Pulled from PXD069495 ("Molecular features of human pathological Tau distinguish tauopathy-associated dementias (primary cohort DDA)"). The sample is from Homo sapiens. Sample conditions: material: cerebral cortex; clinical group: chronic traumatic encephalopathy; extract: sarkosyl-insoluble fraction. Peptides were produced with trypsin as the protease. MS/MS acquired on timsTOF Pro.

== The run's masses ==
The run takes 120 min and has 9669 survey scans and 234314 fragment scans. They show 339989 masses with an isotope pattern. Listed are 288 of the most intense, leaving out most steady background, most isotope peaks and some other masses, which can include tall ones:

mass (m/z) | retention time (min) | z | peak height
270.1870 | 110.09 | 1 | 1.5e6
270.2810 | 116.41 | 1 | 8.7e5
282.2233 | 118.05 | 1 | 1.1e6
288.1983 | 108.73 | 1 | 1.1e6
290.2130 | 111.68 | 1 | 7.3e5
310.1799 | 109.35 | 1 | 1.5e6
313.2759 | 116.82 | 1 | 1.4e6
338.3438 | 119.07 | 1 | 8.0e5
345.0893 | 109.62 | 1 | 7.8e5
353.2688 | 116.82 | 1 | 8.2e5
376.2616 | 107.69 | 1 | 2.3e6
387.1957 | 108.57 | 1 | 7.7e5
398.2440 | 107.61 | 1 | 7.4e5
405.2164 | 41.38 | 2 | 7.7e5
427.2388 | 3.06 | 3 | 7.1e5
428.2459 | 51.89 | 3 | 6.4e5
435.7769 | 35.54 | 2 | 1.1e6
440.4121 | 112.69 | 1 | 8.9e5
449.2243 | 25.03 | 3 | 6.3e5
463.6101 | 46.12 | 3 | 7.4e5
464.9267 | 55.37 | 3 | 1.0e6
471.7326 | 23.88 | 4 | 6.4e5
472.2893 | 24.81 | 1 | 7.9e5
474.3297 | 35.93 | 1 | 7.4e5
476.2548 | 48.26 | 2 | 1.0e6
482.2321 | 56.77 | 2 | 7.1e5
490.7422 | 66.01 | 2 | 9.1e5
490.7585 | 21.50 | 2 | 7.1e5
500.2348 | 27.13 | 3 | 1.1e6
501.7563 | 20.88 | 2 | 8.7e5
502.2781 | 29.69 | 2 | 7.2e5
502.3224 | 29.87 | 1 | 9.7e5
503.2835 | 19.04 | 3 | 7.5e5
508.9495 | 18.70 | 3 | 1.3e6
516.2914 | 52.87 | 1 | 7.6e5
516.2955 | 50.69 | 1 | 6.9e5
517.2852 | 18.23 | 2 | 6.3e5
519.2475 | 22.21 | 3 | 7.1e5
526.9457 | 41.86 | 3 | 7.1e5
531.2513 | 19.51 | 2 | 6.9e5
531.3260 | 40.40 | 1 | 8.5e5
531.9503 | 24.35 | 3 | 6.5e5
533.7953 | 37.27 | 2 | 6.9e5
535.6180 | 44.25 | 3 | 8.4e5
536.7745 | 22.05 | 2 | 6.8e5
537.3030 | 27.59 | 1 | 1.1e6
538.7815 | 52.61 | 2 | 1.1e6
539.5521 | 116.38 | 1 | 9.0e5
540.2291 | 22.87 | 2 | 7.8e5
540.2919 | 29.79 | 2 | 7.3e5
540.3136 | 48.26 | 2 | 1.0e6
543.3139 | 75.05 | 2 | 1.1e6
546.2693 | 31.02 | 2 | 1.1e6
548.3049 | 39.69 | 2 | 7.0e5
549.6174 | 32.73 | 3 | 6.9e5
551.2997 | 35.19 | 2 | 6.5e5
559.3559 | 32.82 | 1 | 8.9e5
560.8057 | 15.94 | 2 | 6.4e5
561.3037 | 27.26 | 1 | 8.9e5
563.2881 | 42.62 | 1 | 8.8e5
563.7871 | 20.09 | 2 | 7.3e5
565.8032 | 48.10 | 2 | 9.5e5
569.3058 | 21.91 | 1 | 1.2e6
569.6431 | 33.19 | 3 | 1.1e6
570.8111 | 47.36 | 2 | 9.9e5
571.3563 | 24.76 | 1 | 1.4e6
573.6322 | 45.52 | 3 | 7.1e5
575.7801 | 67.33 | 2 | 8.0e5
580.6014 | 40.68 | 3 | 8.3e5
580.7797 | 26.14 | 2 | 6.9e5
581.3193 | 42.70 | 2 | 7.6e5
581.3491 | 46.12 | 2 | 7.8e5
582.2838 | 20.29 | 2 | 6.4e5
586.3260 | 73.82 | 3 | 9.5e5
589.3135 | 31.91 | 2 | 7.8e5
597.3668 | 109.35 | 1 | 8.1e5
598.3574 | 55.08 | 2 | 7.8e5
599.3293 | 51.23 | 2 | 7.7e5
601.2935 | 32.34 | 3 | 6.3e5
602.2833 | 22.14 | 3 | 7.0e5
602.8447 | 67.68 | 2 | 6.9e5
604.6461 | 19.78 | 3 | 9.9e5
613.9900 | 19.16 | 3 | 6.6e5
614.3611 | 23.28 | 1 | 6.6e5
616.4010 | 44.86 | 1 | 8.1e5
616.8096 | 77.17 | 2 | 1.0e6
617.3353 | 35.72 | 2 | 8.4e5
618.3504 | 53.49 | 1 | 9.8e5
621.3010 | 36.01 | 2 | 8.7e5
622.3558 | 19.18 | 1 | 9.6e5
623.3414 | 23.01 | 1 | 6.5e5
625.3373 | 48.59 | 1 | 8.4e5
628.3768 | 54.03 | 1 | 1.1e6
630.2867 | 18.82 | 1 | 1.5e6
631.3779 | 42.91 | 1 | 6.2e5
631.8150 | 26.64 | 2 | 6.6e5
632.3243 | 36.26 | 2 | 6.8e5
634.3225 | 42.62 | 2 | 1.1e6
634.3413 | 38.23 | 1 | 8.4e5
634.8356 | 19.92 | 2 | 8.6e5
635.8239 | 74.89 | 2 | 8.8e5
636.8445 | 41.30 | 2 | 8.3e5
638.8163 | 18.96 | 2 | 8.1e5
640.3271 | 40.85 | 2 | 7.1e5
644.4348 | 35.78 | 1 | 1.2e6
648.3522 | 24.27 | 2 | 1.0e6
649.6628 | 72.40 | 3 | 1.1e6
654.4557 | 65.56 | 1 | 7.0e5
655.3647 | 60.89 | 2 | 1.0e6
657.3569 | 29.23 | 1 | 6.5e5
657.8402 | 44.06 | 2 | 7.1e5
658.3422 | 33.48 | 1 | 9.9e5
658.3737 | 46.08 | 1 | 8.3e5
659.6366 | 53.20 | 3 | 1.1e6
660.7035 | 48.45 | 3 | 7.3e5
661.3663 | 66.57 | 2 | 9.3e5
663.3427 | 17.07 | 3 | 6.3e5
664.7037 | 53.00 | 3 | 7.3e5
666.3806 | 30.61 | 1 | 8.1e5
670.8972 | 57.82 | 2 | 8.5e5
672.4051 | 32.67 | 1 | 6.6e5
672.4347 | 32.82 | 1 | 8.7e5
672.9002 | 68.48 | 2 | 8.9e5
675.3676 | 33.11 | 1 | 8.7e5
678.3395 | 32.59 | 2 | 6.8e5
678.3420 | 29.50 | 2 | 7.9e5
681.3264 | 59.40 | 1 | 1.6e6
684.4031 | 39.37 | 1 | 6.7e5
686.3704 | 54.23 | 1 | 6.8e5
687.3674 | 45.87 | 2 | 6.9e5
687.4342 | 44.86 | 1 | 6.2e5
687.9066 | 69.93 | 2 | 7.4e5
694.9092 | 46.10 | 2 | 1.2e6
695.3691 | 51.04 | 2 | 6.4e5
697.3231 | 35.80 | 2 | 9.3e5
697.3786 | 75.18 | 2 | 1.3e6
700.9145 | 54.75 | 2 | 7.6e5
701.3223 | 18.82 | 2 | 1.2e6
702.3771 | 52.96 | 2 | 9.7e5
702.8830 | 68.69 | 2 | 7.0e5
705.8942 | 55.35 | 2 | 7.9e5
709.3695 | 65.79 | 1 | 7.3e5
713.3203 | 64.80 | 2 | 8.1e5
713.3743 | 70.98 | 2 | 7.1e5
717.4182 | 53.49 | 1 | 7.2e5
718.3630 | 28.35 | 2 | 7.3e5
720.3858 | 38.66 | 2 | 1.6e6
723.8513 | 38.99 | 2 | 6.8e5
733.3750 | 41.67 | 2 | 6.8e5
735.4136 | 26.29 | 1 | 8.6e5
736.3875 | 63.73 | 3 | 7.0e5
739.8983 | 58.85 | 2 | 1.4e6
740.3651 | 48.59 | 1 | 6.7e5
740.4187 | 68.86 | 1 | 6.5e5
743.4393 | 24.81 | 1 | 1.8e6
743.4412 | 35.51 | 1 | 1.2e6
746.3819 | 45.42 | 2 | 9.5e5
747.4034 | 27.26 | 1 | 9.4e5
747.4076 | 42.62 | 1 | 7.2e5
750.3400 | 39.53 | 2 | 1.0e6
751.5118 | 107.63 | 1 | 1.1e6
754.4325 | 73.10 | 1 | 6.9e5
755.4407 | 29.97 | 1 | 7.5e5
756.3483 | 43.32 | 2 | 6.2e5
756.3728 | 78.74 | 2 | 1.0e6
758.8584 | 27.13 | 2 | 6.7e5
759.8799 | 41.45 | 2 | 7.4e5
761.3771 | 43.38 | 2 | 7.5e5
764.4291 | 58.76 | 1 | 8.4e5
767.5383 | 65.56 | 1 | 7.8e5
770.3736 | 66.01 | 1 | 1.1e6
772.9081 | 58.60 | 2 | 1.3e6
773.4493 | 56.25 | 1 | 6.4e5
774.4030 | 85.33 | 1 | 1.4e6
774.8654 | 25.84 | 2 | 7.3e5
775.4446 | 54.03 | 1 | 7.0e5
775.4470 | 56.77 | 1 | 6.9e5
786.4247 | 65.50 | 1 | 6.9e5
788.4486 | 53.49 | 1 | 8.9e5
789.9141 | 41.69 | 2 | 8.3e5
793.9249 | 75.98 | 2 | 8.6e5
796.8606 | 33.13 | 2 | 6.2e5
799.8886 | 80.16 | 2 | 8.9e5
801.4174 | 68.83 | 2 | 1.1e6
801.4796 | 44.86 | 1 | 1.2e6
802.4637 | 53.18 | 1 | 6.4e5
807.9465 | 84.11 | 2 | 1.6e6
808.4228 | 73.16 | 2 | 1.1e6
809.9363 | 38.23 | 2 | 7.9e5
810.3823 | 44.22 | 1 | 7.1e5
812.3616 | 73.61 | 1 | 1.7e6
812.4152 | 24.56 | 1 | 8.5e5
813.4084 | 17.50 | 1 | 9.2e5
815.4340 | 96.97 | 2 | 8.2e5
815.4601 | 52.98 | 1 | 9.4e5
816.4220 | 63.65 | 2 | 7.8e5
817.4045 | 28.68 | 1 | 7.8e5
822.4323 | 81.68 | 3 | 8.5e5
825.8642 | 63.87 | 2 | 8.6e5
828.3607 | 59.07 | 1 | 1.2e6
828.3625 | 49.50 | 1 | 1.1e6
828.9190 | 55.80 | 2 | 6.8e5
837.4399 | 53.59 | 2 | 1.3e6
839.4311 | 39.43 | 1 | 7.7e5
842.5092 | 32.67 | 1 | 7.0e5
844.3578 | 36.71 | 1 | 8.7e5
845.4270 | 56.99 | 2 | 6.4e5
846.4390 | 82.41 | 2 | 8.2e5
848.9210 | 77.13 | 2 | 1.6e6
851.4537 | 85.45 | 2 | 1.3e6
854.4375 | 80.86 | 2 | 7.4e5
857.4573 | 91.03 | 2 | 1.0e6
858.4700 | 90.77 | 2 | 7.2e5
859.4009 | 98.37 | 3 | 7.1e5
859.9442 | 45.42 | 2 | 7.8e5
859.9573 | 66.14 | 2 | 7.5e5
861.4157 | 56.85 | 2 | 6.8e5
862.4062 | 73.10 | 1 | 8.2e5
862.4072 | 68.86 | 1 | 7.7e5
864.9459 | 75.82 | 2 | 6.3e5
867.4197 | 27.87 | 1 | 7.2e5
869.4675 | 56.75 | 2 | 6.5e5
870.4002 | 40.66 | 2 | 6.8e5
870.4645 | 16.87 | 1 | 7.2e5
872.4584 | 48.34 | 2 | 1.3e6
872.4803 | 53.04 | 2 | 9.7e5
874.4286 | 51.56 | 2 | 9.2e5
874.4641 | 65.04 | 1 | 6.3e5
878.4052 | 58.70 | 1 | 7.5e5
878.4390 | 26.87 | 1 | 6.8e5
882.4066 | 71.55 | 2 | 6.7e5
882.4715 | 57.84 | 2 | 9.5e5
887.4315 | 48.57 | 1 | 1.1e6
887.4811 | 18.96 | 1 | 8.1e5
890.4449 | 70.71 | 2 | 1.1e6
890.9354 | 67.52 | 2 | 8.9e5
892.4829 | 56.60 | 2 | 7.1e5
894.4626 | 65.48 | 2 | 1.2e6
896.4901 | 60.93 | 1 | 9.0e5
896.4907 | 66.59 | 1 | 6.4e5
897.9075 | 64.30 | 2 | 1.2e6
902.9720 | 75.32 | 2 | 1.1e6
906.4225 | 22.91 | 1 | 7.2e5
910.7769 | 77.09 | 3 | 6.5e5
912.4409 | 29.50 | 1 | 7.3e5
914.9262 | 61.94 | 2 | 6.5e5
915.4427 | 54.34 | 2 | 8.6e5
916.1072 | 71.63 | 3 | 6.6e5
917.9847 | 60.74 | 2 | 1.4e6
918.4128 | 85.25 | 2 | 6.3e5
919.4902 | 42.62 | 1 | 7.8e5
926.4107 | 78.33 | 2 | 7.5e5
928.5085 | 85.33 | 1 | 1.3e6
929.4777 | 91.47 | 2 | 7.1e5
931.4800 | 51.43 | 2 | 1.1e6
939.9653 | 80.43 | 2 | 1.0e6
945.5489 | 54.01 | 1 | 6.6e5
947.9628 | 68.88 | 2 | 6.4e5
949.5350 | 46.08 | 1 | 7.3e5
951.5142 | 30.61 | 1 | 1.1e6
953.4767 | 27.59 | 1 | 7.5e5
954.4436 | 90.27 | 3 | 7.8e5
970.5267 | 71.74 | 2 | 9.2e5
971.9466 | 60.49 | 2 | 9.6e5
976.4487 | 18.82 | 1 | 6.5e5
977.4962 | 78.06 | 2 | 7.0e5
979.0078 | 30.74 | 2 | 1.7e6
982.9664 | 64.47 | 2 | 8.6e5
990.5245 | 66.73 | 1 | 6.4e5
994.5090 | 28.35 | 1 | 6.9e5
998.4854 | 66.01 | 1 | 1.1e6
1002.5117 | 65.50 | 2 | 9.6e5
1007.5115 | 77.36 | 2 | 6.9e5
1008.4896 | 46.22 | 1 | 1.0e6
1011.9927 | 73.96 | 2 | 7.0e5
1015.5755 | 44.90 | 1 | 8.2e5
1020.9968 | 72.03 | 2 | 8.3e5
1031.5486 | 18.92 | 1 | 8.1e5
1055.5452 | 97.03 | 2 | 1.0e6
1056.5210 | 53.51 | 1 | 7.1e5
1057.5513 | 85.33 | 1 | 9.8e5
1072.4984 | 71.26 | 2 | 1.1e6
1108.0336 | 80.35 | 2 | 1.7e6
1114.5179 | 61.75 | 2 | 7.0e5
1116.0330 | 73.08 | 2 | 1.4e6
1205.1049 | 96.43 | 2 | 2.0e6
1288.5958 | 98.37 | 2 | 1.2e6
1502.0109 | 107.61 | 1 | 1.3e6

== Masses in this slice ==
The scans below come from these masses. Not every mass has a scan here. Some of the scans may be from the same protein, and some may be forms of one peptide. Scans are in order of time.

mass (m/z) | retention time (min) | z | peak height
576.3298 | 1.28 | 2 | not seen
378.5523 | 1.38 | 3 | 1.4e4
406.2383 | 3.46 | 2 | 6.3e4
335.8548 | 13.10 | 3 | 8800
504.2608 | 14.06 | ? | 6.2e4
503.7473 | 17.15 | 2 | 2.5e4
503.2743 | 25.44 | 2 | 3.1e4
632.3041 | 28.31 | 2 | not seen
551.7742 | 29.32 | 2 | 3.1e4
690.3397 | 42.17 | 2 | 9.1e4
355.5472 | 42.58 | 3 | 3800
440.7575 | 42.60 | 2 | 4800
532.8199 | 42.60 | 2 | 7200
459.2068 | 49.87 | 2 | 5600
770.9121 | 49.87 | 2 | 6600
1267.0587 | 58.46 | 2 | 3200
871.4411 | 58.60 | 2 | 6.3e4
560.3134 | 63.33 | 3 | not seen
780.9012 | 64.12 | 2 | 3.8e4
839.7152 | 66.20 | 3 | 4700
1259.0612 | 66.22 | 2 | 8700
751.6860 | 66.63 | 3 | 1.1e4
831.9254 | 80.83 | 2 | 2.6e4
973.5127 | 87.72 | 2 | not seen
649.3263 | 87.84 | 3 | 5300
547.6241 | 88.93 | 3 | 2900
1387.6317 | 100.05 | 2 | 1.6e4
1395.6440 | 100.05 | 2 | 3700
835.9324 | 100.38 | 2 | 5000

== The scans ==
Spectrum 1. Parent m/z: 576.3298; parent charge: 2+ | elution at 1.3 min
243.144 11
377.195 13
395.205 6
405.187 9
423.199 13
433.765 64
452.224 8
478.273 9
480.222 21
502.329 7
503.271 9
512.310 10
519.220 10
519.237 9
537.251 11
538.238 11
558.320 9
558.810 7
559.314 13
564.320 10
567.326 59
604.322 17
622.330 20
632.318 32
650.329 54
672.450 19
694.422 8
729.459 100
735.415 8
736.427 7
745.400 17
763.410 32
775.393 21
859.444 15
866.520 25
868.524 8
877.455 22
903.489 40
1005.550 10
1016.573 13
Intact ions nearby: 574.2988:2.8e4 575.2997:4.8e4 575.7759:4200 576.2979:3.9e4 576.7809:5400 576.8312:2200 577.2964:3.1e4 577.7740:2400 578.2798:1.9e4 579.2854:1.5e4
Top candidate: EGVHGGLINKK
Certainty: 99%
Marked peaks:
729.459	y_7+
433.765	y_8++
567.326	parent-H2O++
650.329	b_7+
632.318	b_7-H2O+
763.410	b_8+
866.520	y_8+
877.455	b_9+
480.222	b_5+
622.330	a_7+
672.450	y_6+
745.400	b_8-H2O+
859.444	b_9-H2O+
423.199	b_4+
537.251	b_6+
243.144	internal NK
1005.550	b_10+
519.237	b_6-H2O+
405.187	b_4-H2O+
503.271	b_10++
452.224	a_5+
735.415	a_8+
502.329	y_4+
395.205	a_4+

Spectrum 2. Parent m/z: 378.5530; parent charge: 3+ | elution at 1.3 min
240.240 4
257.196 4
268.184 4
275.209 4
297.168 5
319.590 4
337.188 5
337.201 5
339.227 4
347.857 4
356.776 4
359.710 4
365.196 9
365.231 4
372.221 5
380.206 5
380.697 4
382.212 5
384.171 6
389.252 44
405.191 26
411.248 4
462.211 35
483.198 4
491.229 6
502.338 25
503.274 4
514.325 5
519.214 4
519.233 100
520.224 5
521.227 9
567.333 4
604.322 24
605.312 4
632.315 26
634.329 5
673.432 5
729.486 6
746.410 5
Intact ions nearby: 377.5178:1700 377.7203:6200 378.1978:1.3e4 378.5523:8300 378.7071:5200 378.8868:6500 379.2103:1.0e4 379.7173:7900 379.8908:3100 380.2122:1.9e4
Relative to scan 1, this peptide measures about 18.01 Da lighter. The peaks in common include that scan's y_4+. Moved by the same mass: that scan's b_4+ to 405.191, b_5+ to 462.211, b_6+ to 519.233, b_7+ to 632.315.
Top candidate: (-18.01)-EGVHGGLINKK
Certainty: 75%
Alternative assignments: another sequence or form - 25%
Marked peaks:
519.233	b_6+
389.252	y_3+
462.211	b_5+
632.315	b_7+
405.191	b_4+
502.338	y_4+
604.322	a_7+
365.196	internal HGGL
372.221	y_3-NH3+
365.231	y_7++
257.196	y_2-H2O+
275.209	y_2+

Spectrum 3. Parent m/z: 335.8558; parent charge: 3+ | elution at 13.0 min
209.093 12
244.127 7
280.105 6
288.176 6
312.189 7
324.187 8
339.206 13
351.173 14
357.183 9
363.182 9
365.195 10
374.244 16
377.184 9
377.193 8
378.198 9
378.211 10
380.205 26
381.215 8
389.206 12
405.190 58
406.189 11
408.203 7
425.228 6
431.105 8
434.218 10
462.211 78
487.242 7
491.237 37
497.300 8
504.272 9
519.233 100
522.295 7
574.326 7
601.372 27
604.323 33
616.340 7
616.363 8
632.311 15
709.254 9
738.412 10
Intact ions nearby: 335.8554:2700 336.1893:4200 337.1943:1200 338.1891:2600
Top candidate: no reliable match

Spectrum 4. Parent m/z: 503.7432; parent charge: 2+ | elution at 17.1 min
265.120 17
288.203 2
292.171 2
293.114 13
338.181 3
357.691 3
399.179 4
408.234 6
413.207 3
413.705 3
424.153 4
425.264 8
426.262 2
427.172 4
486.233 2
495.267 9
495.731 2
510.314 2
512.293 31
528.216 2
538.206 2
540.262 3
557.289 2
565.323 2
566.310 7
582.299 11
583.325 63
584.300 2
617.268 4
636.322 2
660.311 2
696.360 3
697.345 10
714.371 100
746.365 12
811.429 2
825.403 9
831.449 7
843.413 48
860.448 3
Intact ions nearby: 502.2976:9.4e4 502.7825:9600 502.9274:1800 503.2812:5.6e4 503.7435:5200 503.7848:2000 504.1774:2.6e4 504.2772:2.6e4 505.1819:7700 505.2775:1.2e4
Top candidate: YEMASHLR
Certainty: 99%
Marked peaks:
714.371	y_6+
583.325	y_5+
843.413	y_7+
512.293	y_4+
265.120	a_2+
293.114	b_2+
697.345	y_6-NH3+
825.403	y_7-H2O+
495.267	y_4-NH3+
425.264	y_3+
566.310	y_5-NH3+
408.234	y_3-NH3+
427.172	internal MASH
424.153	b_3+
413.705	y_7-NH3++
413.207	y_7-H2O++
338.181	internal SHL
357.691	y_6++
696.360	y_6-H2O+
565.323	y_5-H2O+
288.203	y_2+
292.171	y_5++

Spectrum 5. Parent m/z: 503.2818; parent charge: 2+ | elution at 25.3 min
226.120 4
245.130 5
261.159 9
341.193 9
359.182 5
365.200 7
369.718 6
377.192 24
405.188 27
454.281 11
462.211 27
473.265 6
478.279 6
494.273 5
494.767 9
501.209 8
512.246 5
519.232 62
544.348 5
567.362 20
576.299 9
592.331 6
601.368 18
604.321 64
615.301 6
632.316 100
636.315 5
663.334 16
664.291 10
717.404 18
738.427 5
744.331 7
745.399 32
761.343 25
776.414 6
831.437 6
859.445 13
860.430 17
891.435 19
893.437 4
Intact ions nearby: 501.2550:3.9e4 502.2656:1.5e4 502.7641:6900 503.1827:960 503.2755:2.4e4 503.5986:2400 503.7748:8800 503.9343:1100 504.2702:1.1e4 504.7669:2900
Top candidate: (-18.01)-EGVHGGLINK
Certainty: 70%
Alternative assignments: another sequence or form - 30%
Marked peaks:
632.316	b_7+
604.321	a_7+
519.232	b_6+
745.399	b_8+
462.211	b_5+
405.188	b_4+
377.192	a_4+
601.368	y_6+
717.404	a_8+
859.445	b_9+
494.767	parent-NH3++
261.159	y_2+
369.718	y_7++
494.273	parent-H2O++
544.348	y_5+
738.427	y_7+

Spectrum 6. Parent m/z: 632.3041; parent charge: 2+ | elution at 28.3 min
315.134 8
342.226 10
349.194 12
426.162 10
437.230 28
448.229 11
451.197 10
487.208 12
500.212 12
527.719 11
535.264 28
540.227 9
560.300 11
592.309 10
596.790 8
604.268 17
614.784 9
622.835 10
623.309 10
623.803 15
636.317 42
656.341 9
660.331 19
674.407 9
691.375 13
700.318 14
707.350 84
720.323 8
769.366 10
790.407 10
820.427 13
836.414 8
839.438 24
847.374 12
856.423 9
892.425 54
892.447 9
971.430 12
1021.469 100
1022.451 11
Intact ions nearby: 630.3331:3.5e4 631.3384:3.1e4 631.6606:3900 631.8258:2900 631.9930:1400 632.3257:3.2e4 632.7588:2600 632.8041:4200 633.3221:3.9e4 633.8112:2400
Top candidate: LEEGQATSWSR
Certainty: 99%
Marked peaks:
1021.469	y_9+
707.350	y_6+
892.425	y_8+
636.317	y_5+
535.264	y_4+
448.229	y_3+
540.227	b_5-NH3+

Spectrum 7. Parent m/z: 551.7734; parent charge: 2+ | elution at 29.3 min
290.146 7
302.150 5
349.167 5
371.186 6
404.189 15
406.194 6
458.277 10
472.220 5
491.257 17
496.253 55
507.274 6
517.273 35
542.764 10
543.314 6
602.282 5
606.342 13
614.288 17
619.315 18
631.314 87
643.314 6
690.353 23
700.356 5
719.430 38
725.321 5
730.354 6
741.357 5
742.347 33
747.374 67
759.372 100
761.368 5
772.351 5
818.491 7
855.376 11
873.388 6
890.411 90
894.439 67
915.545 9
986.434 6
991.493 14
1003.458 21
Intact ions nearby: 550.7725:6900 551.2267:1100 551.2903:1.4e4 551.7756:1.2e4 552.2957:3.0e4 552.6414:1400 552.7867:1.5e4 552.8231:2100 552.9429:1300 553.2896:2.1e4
Top candidate: IT(-18.01)M(+15.99)QNLNDR
Certainty: 60%
Alternative assignments: LT(-18.01)M(+15.99)QNLNDR - 25%
Marked peaks (first sequence):
759.372	y_6+
631.314	y_5+
517.273	y_4+
742.347	y_6-NH3+
614.288	y_5-NH3+
404.189	y_3+
542.764	parent-H2O++
290.146	y_2+
371.186	y_6-H2O++
472.220	b_4+
741.357	y_6-H2O+

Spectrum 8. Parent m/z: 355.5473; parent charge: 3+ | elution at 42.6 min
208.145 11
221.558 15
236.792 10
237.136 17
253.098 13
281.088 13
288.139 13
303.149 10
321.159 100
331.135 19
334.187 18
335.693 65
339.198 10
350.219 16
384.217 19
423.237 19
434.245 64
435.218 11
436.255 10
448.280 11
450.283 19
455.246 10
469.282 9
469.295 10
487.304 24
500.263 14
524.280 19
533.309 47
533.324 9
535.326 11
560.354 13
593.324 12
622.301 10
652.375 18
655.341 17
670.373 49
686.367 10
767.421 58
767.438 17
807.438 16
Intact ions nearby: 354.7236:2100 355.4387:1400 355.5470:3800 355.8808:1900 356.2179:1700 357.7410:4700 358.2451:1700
Top candidate: ALLPHVLC(+71.04)K
Certainty: 99%
Marked peaks:
321.159	y_2+
335.693	y_5++
434.245	y_3+
767.421	y_6+
670.373	y_5+
533.309	y_4+
384.217	y_6++
334.187	internal PHV
237.136	internal HV
350.219	internal HVL
288.139	internal LC(+71.04)
303.149	y_2-H2O+

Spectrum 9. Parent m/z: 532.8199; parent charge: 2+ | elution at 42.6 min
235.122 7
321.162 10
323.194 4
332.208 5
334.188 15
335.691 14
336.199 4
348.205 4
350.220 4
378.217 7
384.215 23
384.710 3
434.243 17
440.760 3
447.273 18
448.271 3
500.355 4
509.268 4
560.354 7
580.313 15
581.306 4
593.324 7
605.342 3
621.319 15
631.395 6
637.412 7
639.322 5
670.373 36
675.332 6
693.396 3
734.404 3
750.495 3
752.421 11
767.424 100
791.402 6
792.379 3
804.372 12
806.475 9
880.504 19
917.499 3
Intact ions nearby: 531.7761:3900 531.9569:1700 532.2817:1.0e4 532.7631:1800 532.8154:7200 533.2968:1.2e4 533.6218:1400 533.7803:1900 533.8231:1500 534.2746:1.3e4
Same neutral mass as scan 8, in a different charge state and at about the same time. Recurring here: scan 8's y_2+, y_3+, y_5+, y_5++, y_6+ and y_6++.
Top candidate: ALLPHVLC(+71.04)K
Certainty: 99%
Marked peaks:
767.424	y_6+
670.373	y_5+
384.215	y_6++
880.504	y_7+
447.273	internal LPHV
434.243	y_3+
334.188	internal PHV
621.319	internal PHVLC(+71.04)
335.691	y_5++
321.162	y_2+
235.122	internal PH
631.395	b_6+
350.220	internal HVL
348.205	internal LPH
440.760	y_7++

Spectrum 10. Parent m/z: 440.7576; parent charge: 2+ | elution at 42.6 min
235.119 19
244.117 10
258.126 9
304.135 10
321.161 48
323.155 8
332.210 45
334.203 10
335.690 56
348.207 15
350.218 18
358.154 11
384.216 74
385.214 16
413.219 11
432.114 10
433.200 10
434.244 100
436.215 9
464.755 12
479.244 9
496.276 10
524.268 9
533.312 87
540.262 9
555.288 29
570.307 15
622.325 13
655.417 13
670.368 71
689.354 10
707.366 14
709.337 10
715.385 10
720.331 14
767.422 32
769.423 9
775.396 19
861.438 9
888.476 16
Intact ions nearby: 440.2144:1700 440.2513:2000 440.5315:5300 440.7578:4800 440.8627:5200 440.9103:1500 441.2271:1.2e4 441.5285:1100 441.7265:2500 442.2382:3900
Against scan 8, this peptide measures about 184.12 Da lighter. The two peak together, so the shorter may have broken off the longer in the ion source. The peaks in common include that scan's y_2+, y_3+, y_4+, y_5+, y_5++, y_6+ and y_6++.
Top candidate: LPHVLC(+71.04)K
Certainty: 99%
Marked peaks:
434.244	y_3+
533.312	y_4+
384.216	y_6++
670.368	y_5+
335.690	y_5++
321.161	y_2+
767.422	y_6+
235.119	internal PH
350.218	internal HVL
348.207	b_3+
304.135	y_2-NH3+
524.268	internal HVLC(+71.04)

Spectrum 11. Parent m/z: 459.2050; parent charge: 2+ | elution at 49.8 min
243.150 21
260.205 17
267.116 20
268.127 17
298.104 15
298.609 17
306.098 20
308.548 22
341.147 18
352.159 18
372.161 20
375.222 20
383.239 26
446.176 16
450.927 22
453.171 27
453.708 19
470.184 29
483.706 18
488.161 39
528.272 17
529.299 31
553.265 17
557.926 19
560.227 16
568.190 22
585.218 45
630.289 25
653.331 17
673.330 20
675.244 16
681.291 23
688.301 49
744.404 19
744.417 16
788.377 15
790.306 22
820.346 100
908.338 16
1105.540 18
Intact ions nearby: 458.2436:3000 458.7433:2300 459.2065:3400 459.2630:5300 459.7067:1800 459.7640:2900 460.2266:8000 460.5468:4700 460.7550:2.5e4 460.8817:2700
Top candidate: PNEEDWK
Certainty: 85%
Alternative assignments: another sequence or form - 15%
Marked peaks:
820.346	y_6+
688.301	y_5-H2O+
585.218	b_5+
488.161	internal NEED
470.184	b_4+
568.190	b_5-NH3+
341.147	b_3+
560.227	y_4-NH3+

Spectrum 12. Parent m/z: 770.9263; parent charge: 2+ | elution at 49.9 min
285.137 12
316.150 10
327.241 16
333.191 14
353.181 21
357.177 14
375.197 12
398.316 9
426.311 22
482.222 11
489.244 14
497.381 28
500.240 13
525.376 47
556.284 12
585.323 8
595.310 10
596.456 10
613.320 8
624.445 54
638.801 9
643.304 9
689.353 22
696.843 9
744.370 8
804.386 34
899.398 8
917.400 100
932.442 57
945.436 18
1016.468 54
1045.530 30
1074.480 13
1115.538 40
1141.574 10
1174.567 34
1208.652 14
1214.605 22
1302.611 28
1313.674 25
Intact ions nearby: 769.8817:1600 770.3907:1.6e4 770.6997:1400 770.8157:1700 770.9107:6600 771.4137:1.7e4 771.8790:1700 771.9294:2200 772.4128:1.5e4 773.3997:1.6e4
Top candidate: KVVVVVPNEEDWK
Certainty: 99%
Marked peaks:
917.400	y_7+
624.445	b_6+
1016.468	y_8+
525.376	b_5+
1115.538	y_9+
497.381	a_5+
1313.674	y_11+
1214.605	y_10+
689.353	b_12-NH3++
426.311	b_4+
327.241	b_3+
1208.652	b_11+
333.191	y_2+
899.398	y_7-H2O+

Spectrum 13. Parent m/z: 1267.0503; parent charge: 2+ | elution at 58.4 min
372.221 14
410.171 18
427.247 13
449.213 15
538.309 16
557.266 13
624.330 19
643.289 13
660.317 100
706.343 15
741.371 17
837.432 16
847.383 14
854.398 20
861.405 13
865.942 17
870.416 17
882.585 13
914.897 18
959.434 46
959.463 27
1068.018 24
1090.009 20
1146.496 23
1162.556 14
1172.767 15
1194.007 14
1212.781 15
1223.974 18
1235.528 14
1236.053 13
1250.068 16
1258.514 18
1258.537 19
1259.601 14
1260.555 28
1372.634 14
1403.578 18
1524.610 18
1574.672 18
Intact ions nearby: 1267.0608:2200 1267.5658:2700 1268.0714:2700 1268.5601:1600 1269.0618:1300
Top candidate: LQEALDAEM(+15.99)LEDEAGGGGAGPGGAC(+71.04)K
Certainty: 90%
Marked peaks:
660.317	y_7+
959.434	y_12+
1146.496	y_24++
1258.537	parent-NH3++
1403.578	y_16+
1574.672	b_14+
870.416	b_8+
741.371	b_7+
449.213	y_4+
1259.601	b_11+
643.289	y_7-NH3+

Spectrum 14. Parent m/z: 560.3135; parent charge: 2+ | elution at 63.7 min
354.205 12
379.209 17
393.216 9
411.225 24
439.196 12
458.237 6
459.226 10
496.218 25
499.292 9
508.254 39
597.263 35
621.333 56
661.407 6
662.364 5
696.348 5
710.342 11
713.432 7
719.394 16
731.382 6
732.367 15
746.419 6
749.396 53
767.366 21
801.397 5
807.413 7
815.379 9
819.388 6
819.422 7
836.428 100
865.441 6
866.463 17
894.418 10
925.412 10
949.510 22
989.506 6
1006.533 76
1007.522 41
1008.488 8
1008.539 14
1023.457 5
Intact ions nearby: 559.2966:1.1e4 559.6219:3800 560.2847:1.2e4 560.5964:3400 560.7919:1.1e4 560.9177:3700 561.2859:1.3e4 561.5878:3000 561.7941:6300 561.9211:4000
Top candidate: IGLSQLEGFR
Certainty: 99%
Marked peaks:
836.428	y_7+
1006.533	y_9+
621.333	y_5+
749.396	y_6+
508.254	y_4+
949.510	y_8+
379.209	y_3+
732.367	y_6-NH3+
499.292	b_5+
731.382	y_6-H2O+
989.506	y_9-NH3+

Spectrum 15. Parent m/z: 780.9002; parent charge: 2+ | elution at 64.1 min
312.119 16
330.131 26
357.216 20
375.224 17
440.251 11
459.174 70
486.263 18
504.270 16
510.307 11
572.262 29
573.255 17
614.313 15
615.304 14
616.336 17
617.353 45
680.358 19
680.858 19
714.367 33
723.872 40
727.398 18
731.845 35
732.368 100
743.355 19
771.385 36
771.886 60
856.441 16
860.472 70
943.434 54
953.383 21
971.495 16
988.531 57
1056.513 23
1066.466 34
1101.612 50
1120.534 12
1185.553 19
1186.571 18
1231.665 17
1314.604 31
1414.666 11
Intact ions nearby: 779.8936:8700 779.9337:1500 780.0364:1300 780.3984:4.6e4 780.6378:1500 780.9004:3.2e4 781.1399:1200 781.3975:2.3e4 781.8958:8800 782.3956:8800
Top candidate: (+43.01)-ASEELQKDLEEVK
Certainty: 75%
Alternative assignments: another sequence or form - 25%
Marked peaks:
732.368	y_6+
860.472	y_7+
771.886	parent-H2O++
988.531	y_8+
1101.612	y_9+
617.353	y_5+
723.872	y_12++
714.367	y_6-H2O+
357.216	y_3-H2O+
680.858	y_11++ isotope
680.358	y_11++
1186.571	b_10+
486.263	y_4-H2O+
573.255	b_5+
375.224	y_3+
504.270	y_4+
971.495	y_8-NH3+
1414.666	b_12+

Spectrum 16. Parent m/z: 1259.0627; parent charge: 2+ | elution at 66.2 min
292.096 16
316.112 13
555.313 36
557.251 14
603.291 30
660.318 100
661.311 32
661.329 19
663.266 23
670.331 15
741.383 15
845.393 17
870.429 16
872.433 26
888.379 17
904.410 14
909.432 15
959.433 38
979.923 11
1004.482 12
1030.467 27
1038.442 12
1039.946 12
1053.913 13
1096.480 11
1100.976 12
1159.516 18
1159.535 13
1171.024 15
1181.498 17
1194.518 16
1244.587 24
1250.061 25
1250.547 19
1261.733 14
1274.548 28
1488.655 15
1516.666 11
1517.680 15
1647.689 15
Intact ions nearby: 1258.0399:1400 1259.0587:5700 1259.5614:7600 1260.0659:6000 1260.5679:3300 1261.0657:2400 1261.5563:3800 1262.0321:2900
Against scan 13, the neutral mass is about 15.98 Da lighter. The peaks in common include that scan's b_7+, b_8+, y_7+ and y_12+.
Top candidate: LQEALDAEMLEDEAGGGGAGPGGAC(+71.04)K
Certainty: 99%
Marked peaks:
660.318	y_7+
959.433	y_12+
555.313	b_5+
603.291	y_6+
1274.548	y_15+
1030.467	y_13+
1250.061	parent-H2O++
1250.547	parent-NH3++
1159.516	y_14+
845.393	y_10+
870.429	b_8+
1647.689	y_18+
1517.680	y_17+ isotope
670.331	b_6+
741.383	b_7+
316.112	internal DAE
1038.442	y_22++
1516.666	y_17+

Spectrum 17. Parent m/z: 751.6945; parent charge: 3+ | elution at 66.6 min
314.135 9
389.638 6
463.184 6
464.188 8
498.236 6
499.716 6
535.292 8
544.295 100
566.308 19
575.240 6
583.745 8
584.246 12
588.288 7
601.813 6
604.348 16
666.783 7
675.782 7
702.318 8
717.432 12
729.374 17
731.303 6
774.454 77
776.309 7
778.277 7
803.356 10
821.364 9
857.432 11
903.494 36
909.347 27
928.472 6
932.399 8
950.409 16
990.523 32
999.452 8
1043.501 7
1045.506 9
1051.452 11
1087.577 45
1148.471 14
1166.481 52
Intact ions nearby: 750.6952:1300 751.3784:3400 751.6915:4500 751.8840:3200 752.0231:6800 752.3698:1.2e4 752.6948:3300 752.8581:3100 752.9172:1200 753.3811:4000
Top candidate: EKPSYDTETDPSEGLMNVLK
Certainty: 90%
Marked peaks:
544.295	y_10++
774.454	y_7+
1166.481	b_10+
1087.577	y_10+
903.494	y_8+
990.523	y_9+
950.409	b_8+
604.348	y_5+
1148.471	b_10-H2O+
717.432	y_6+
584.246	b_10++ isotope
1051.452	b_9+
803.356	b_7-H2O+
314.135	internal TDP
821.364	b_7+
583.745	b_10++
932.399	b_8-H2O+
535.292	y_10-H2O++
666.783	b_12-H2O++
675.782	b_12++
731.303	b_13-H2O++
463.184	internal PSYD
601.813	y_11++

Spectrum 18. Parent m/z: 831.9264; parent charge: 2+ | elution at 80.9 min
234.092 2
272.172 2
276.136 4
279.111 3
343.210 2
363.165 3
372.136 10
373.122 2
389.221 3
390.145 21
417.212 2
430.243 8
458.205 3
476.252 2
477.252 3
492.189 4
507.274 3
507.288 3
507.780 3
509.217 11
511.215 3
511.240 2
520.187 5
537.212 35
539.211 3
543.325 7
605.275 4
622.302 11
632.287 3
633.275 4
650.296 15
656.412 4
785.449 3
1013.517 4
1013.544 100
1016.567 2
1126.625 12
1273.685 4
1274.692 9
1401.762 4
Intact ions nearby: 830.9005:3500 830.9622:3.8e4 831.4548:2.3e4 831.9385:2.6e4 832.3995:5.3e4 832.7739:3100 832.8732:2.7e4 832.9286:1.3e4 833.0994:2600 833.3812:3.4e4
Top candidate: unknown

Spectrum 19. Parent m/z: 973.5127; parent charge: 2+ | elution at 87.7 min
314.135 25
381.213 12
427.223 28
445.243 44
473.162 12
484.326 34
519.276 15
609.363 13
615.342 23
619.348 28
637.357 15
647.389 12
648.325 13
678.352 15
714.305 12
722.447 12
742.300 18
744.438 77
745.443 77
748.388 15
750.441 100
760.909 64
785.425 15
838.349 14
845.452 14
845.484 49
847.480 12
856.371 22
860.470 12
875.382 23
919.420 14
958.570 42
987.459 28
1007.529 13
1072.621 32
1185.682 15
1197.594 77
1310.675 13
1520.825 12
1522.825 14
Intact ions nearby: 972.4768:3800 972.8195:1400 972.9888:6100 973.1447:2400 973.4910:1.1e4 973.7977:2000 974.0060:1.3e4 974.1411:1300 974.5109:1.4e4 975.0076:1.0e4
Top candidate: NQDDSSLLNLTPYPLVR picked at isotope +1
Certainty: 90%
Marked peaks:
745.443	y_6+ isotope
744.438	y_6+
845.484	y_7+
958.570	y_8+
484.326	y_4+
1072.621	y_9+
856.371	b_8-NH3+
742.300	b_7-H2O+
1185.682	y_10+
785.425	y_14-H2O++
473.162	b_4+
647.389	y_5+

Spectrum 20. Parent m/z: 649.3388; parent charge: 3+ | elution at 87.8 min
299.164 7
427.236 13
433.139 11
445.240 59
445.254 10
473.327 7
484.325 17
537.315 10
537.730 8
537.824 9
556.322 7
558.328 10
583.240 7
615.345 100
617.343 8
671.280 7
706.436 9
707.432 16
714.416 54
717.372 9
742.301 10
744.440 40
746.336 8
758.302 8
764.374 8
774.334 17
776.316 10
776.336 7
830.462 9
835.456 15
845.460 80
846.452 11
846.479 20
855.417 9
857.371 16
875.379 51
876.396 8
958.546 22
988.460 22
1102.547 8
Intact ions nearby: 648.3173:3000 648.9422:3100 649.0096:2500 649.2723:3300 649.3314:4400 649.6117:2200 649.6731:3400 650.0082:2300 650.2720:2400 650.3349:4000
Top candidate: TIEEC(+71.04)EVILMVGLPGSGK
Certainty: 90%
Marked peaks:
615.345	y_7+
845.460	y_9+
445.240	y_5+
714.416	y_8+
875.379	b_7+
958.546	y_10+
988.460	b_8+
857.371	b_7-H2O+
427.236	y_5-H2O+
433.139	internal EEC(+71.04)
776.316	b_6+
558.328	y_6+
758.302	b_6-H2O+

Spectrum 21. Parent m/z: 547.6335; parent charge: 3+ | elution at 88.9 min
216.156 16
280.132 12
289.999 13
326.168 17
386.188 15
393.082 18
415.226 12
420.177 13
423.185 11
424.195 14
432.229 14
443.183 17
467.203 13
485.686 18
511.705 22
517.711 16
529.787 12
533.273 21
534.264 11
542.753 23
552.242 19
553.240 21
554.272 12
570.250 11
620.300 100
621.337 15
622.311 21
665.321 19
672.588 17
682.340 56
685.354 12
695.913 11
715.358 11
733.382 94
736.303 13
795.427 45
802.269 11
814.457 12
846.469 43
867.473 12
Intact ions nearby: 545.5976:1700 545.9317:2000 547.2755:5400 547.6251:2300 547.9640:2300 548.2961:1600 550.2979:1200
Top candidate: QDPVELLLLSTQER
Certainty: 90%
Marked peaks:
620.300	y_5+
733.382	y_6+
682.340	b_6+
795.427	b_7+
846.469	y_7+
533.273	y_4+
665.321	b_6-NH3+
415.226	y_7-NH3++
423.185	b_4-NH3+

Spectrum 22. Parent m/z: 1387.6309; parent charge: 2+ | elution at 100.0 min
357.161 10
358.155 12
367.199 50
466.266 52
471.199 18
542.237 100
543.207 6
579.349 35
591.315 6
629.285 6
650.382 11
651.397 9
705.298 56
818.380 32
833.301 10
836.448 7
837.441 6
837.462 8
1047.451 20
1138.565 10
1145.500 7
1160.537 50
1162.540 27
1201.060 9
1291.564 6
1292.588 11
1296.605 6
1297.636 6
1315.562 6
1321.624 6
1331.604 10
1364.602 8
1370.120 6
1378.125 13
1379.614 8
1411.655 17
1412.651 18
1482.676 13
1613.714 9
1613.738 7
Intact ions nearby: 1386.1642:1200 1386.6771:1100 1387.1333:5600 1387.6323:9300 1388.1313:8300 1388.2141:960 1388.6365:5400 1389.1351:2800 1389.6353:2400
Top candidate: none found

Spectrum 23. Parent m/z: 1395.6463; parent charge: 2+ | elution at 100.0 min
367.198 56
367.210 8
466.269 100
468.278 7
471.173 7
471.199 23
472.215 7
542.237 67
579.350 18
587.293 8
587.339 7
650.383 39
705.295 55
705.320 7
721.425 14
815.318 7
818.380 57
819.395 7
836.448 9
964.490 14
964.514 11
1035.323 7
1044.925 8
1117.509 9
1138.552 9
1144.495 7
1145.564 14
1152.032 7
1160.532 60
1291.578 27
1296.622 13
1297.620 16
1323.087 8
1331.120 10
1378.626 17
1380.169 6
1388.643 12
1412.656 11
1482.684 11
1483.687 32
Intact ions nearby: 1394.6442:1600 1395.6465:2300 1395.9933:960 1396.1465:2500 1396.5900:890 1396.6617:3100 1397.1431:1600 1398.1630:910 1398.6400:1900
Top candidate: unidentified

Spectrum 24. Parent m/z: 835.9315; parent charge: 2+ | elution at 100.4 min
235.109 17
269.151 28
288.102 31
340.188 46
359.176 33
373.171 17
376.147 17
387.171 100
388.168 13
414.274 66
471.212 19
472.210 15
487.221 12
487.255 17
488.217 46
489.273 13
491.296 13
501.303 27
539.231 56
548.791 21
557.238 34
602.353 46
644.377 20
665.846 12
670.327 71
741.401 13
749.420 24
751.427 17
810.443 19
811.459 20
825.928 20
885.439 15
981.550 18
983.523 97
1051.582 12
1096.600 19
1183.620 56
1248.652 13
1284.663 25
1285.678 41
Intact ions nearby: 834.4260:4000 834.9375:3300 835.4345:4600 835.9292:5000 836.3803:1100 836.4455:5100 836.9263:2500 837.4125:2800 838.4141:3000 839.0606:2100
Top candidate: (+42.01)-MNVTSLFSFTSPAVK
Certainty: 99%
Marked peaks:
387.171	b_3+
983.523	y_9+
670.327	b_6-H2O+
414.274	y_4+
488.217	b_4+
602.353	y_6+
557.238	b_5-H2O+
359.176	a_3+
288.102	b_2+
501.303	y_5+
749.420	y_7+
1096.600	y_10+
235.109	internal FS

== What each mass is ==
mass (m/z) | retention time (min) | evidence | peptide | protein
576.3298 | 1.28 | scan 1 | EGVHGGLINKK | PFN1
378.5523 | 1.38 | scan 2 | (-18.01)-EGVHGGLINKK (uncertain) | PFN1, if the peptide is right
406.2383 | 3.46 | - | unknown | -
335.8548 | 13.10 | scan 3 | unknown | -
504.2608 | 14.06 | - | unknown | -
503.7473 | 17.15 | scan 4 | YEMASHLR | PFN1
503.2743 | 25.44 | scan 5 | (-18.01)-EGVHGGLINK (uncertain) | PFN1, if the peptide is right
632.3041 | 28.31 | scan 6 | LEEGQATSWSR | DAGLA
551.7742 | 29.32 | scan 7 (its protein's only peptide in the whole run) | IT(-18.01)M(+15.99)QNLNDR (I or L uncertain) | KRT13 (or a close relative), a contaminant (rests on one peptide)
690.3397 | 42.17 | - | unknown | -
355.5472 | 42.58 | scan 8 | ALLPHVLC(+71.04)K | HNRNPUL2
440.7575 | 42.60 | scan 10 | LPHVLC(+71.04)K | HNRNPUL2
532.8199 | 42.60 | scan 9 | ALLPHVLC(+71.04)K | HNRNPUL2
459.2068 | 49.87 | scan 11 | PNEEDWK | HNRNPUL2
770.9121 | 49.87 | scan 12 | KVVVVVPNEEDWK | HNRNPUL2
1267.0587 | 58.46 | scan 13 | LQEALDAEM(+15.99)LEDEAGGGGAGPGGAC(+71.04)K | HNRNPUL2
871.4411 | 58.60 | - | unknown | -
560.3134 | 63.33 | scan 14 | IGLSQLEGFR | DAGLA
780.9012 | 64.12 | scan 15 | (+43.01)-ASEELQKDLEEVK (uncertain) | CACYBP, if the peptide is right
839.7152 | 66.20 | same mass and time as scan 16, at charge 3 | LQEALDAEMLEDEAGGGGAGPGGAC(+71.04)K | HNRNPUL2
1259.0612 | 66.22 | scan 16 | LQEALDAEMLEDEAGGGGAGPGGAC(+71.04)K | HNRNPUL2
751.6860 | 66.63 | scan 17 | EKPSYDTETDPSEGLMNVLK | CACYBP
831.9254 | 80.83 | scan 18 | unknown | -
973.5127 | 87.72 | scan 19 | NQDDSSLLNLTPYPLVR picked at isotope +1 | RGS7BP
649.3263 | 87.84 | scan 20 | TIEEC(+71.04)EVILMVGLPGSGK | HNRNPUL2
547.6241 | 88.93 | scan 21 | QDPVELLLLSTQER | DAGLA
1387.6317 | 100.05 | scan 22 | unknown | -
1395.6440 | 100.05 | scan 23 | unknown | -
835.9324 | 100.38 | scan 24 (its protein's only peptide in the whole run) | (+42.01)-MNVTSLFSFTSPAVK | SMAD1 (rests on one peptide)

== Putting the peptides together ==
- Scans 1 and 4: 2 peptides of Profilin-1 (PFN1, P07737). These scans cover residues 117-127 and 129-136 of its 140 residues. Scans 2 and 5 may belong here too.
- Scans 6, 14 and 21: 3 peptides of Diacylglycerol lipase-alpha (DAGLA, Q9Y4D2). These scans cover residues 186-196, 529-538 and 752-765 of its 1042 residues.
- Scans 8, 9, 10, 11, 12, 13, 16 and 20: 6 peptides of Heterogeneous nuclear ribonucleoprotein U-like protein 2 (HNRNPUL2, Q1KMD3). These scans cover residues 33-58, 398-406, 448-465 and 558-570 of its 747 residues.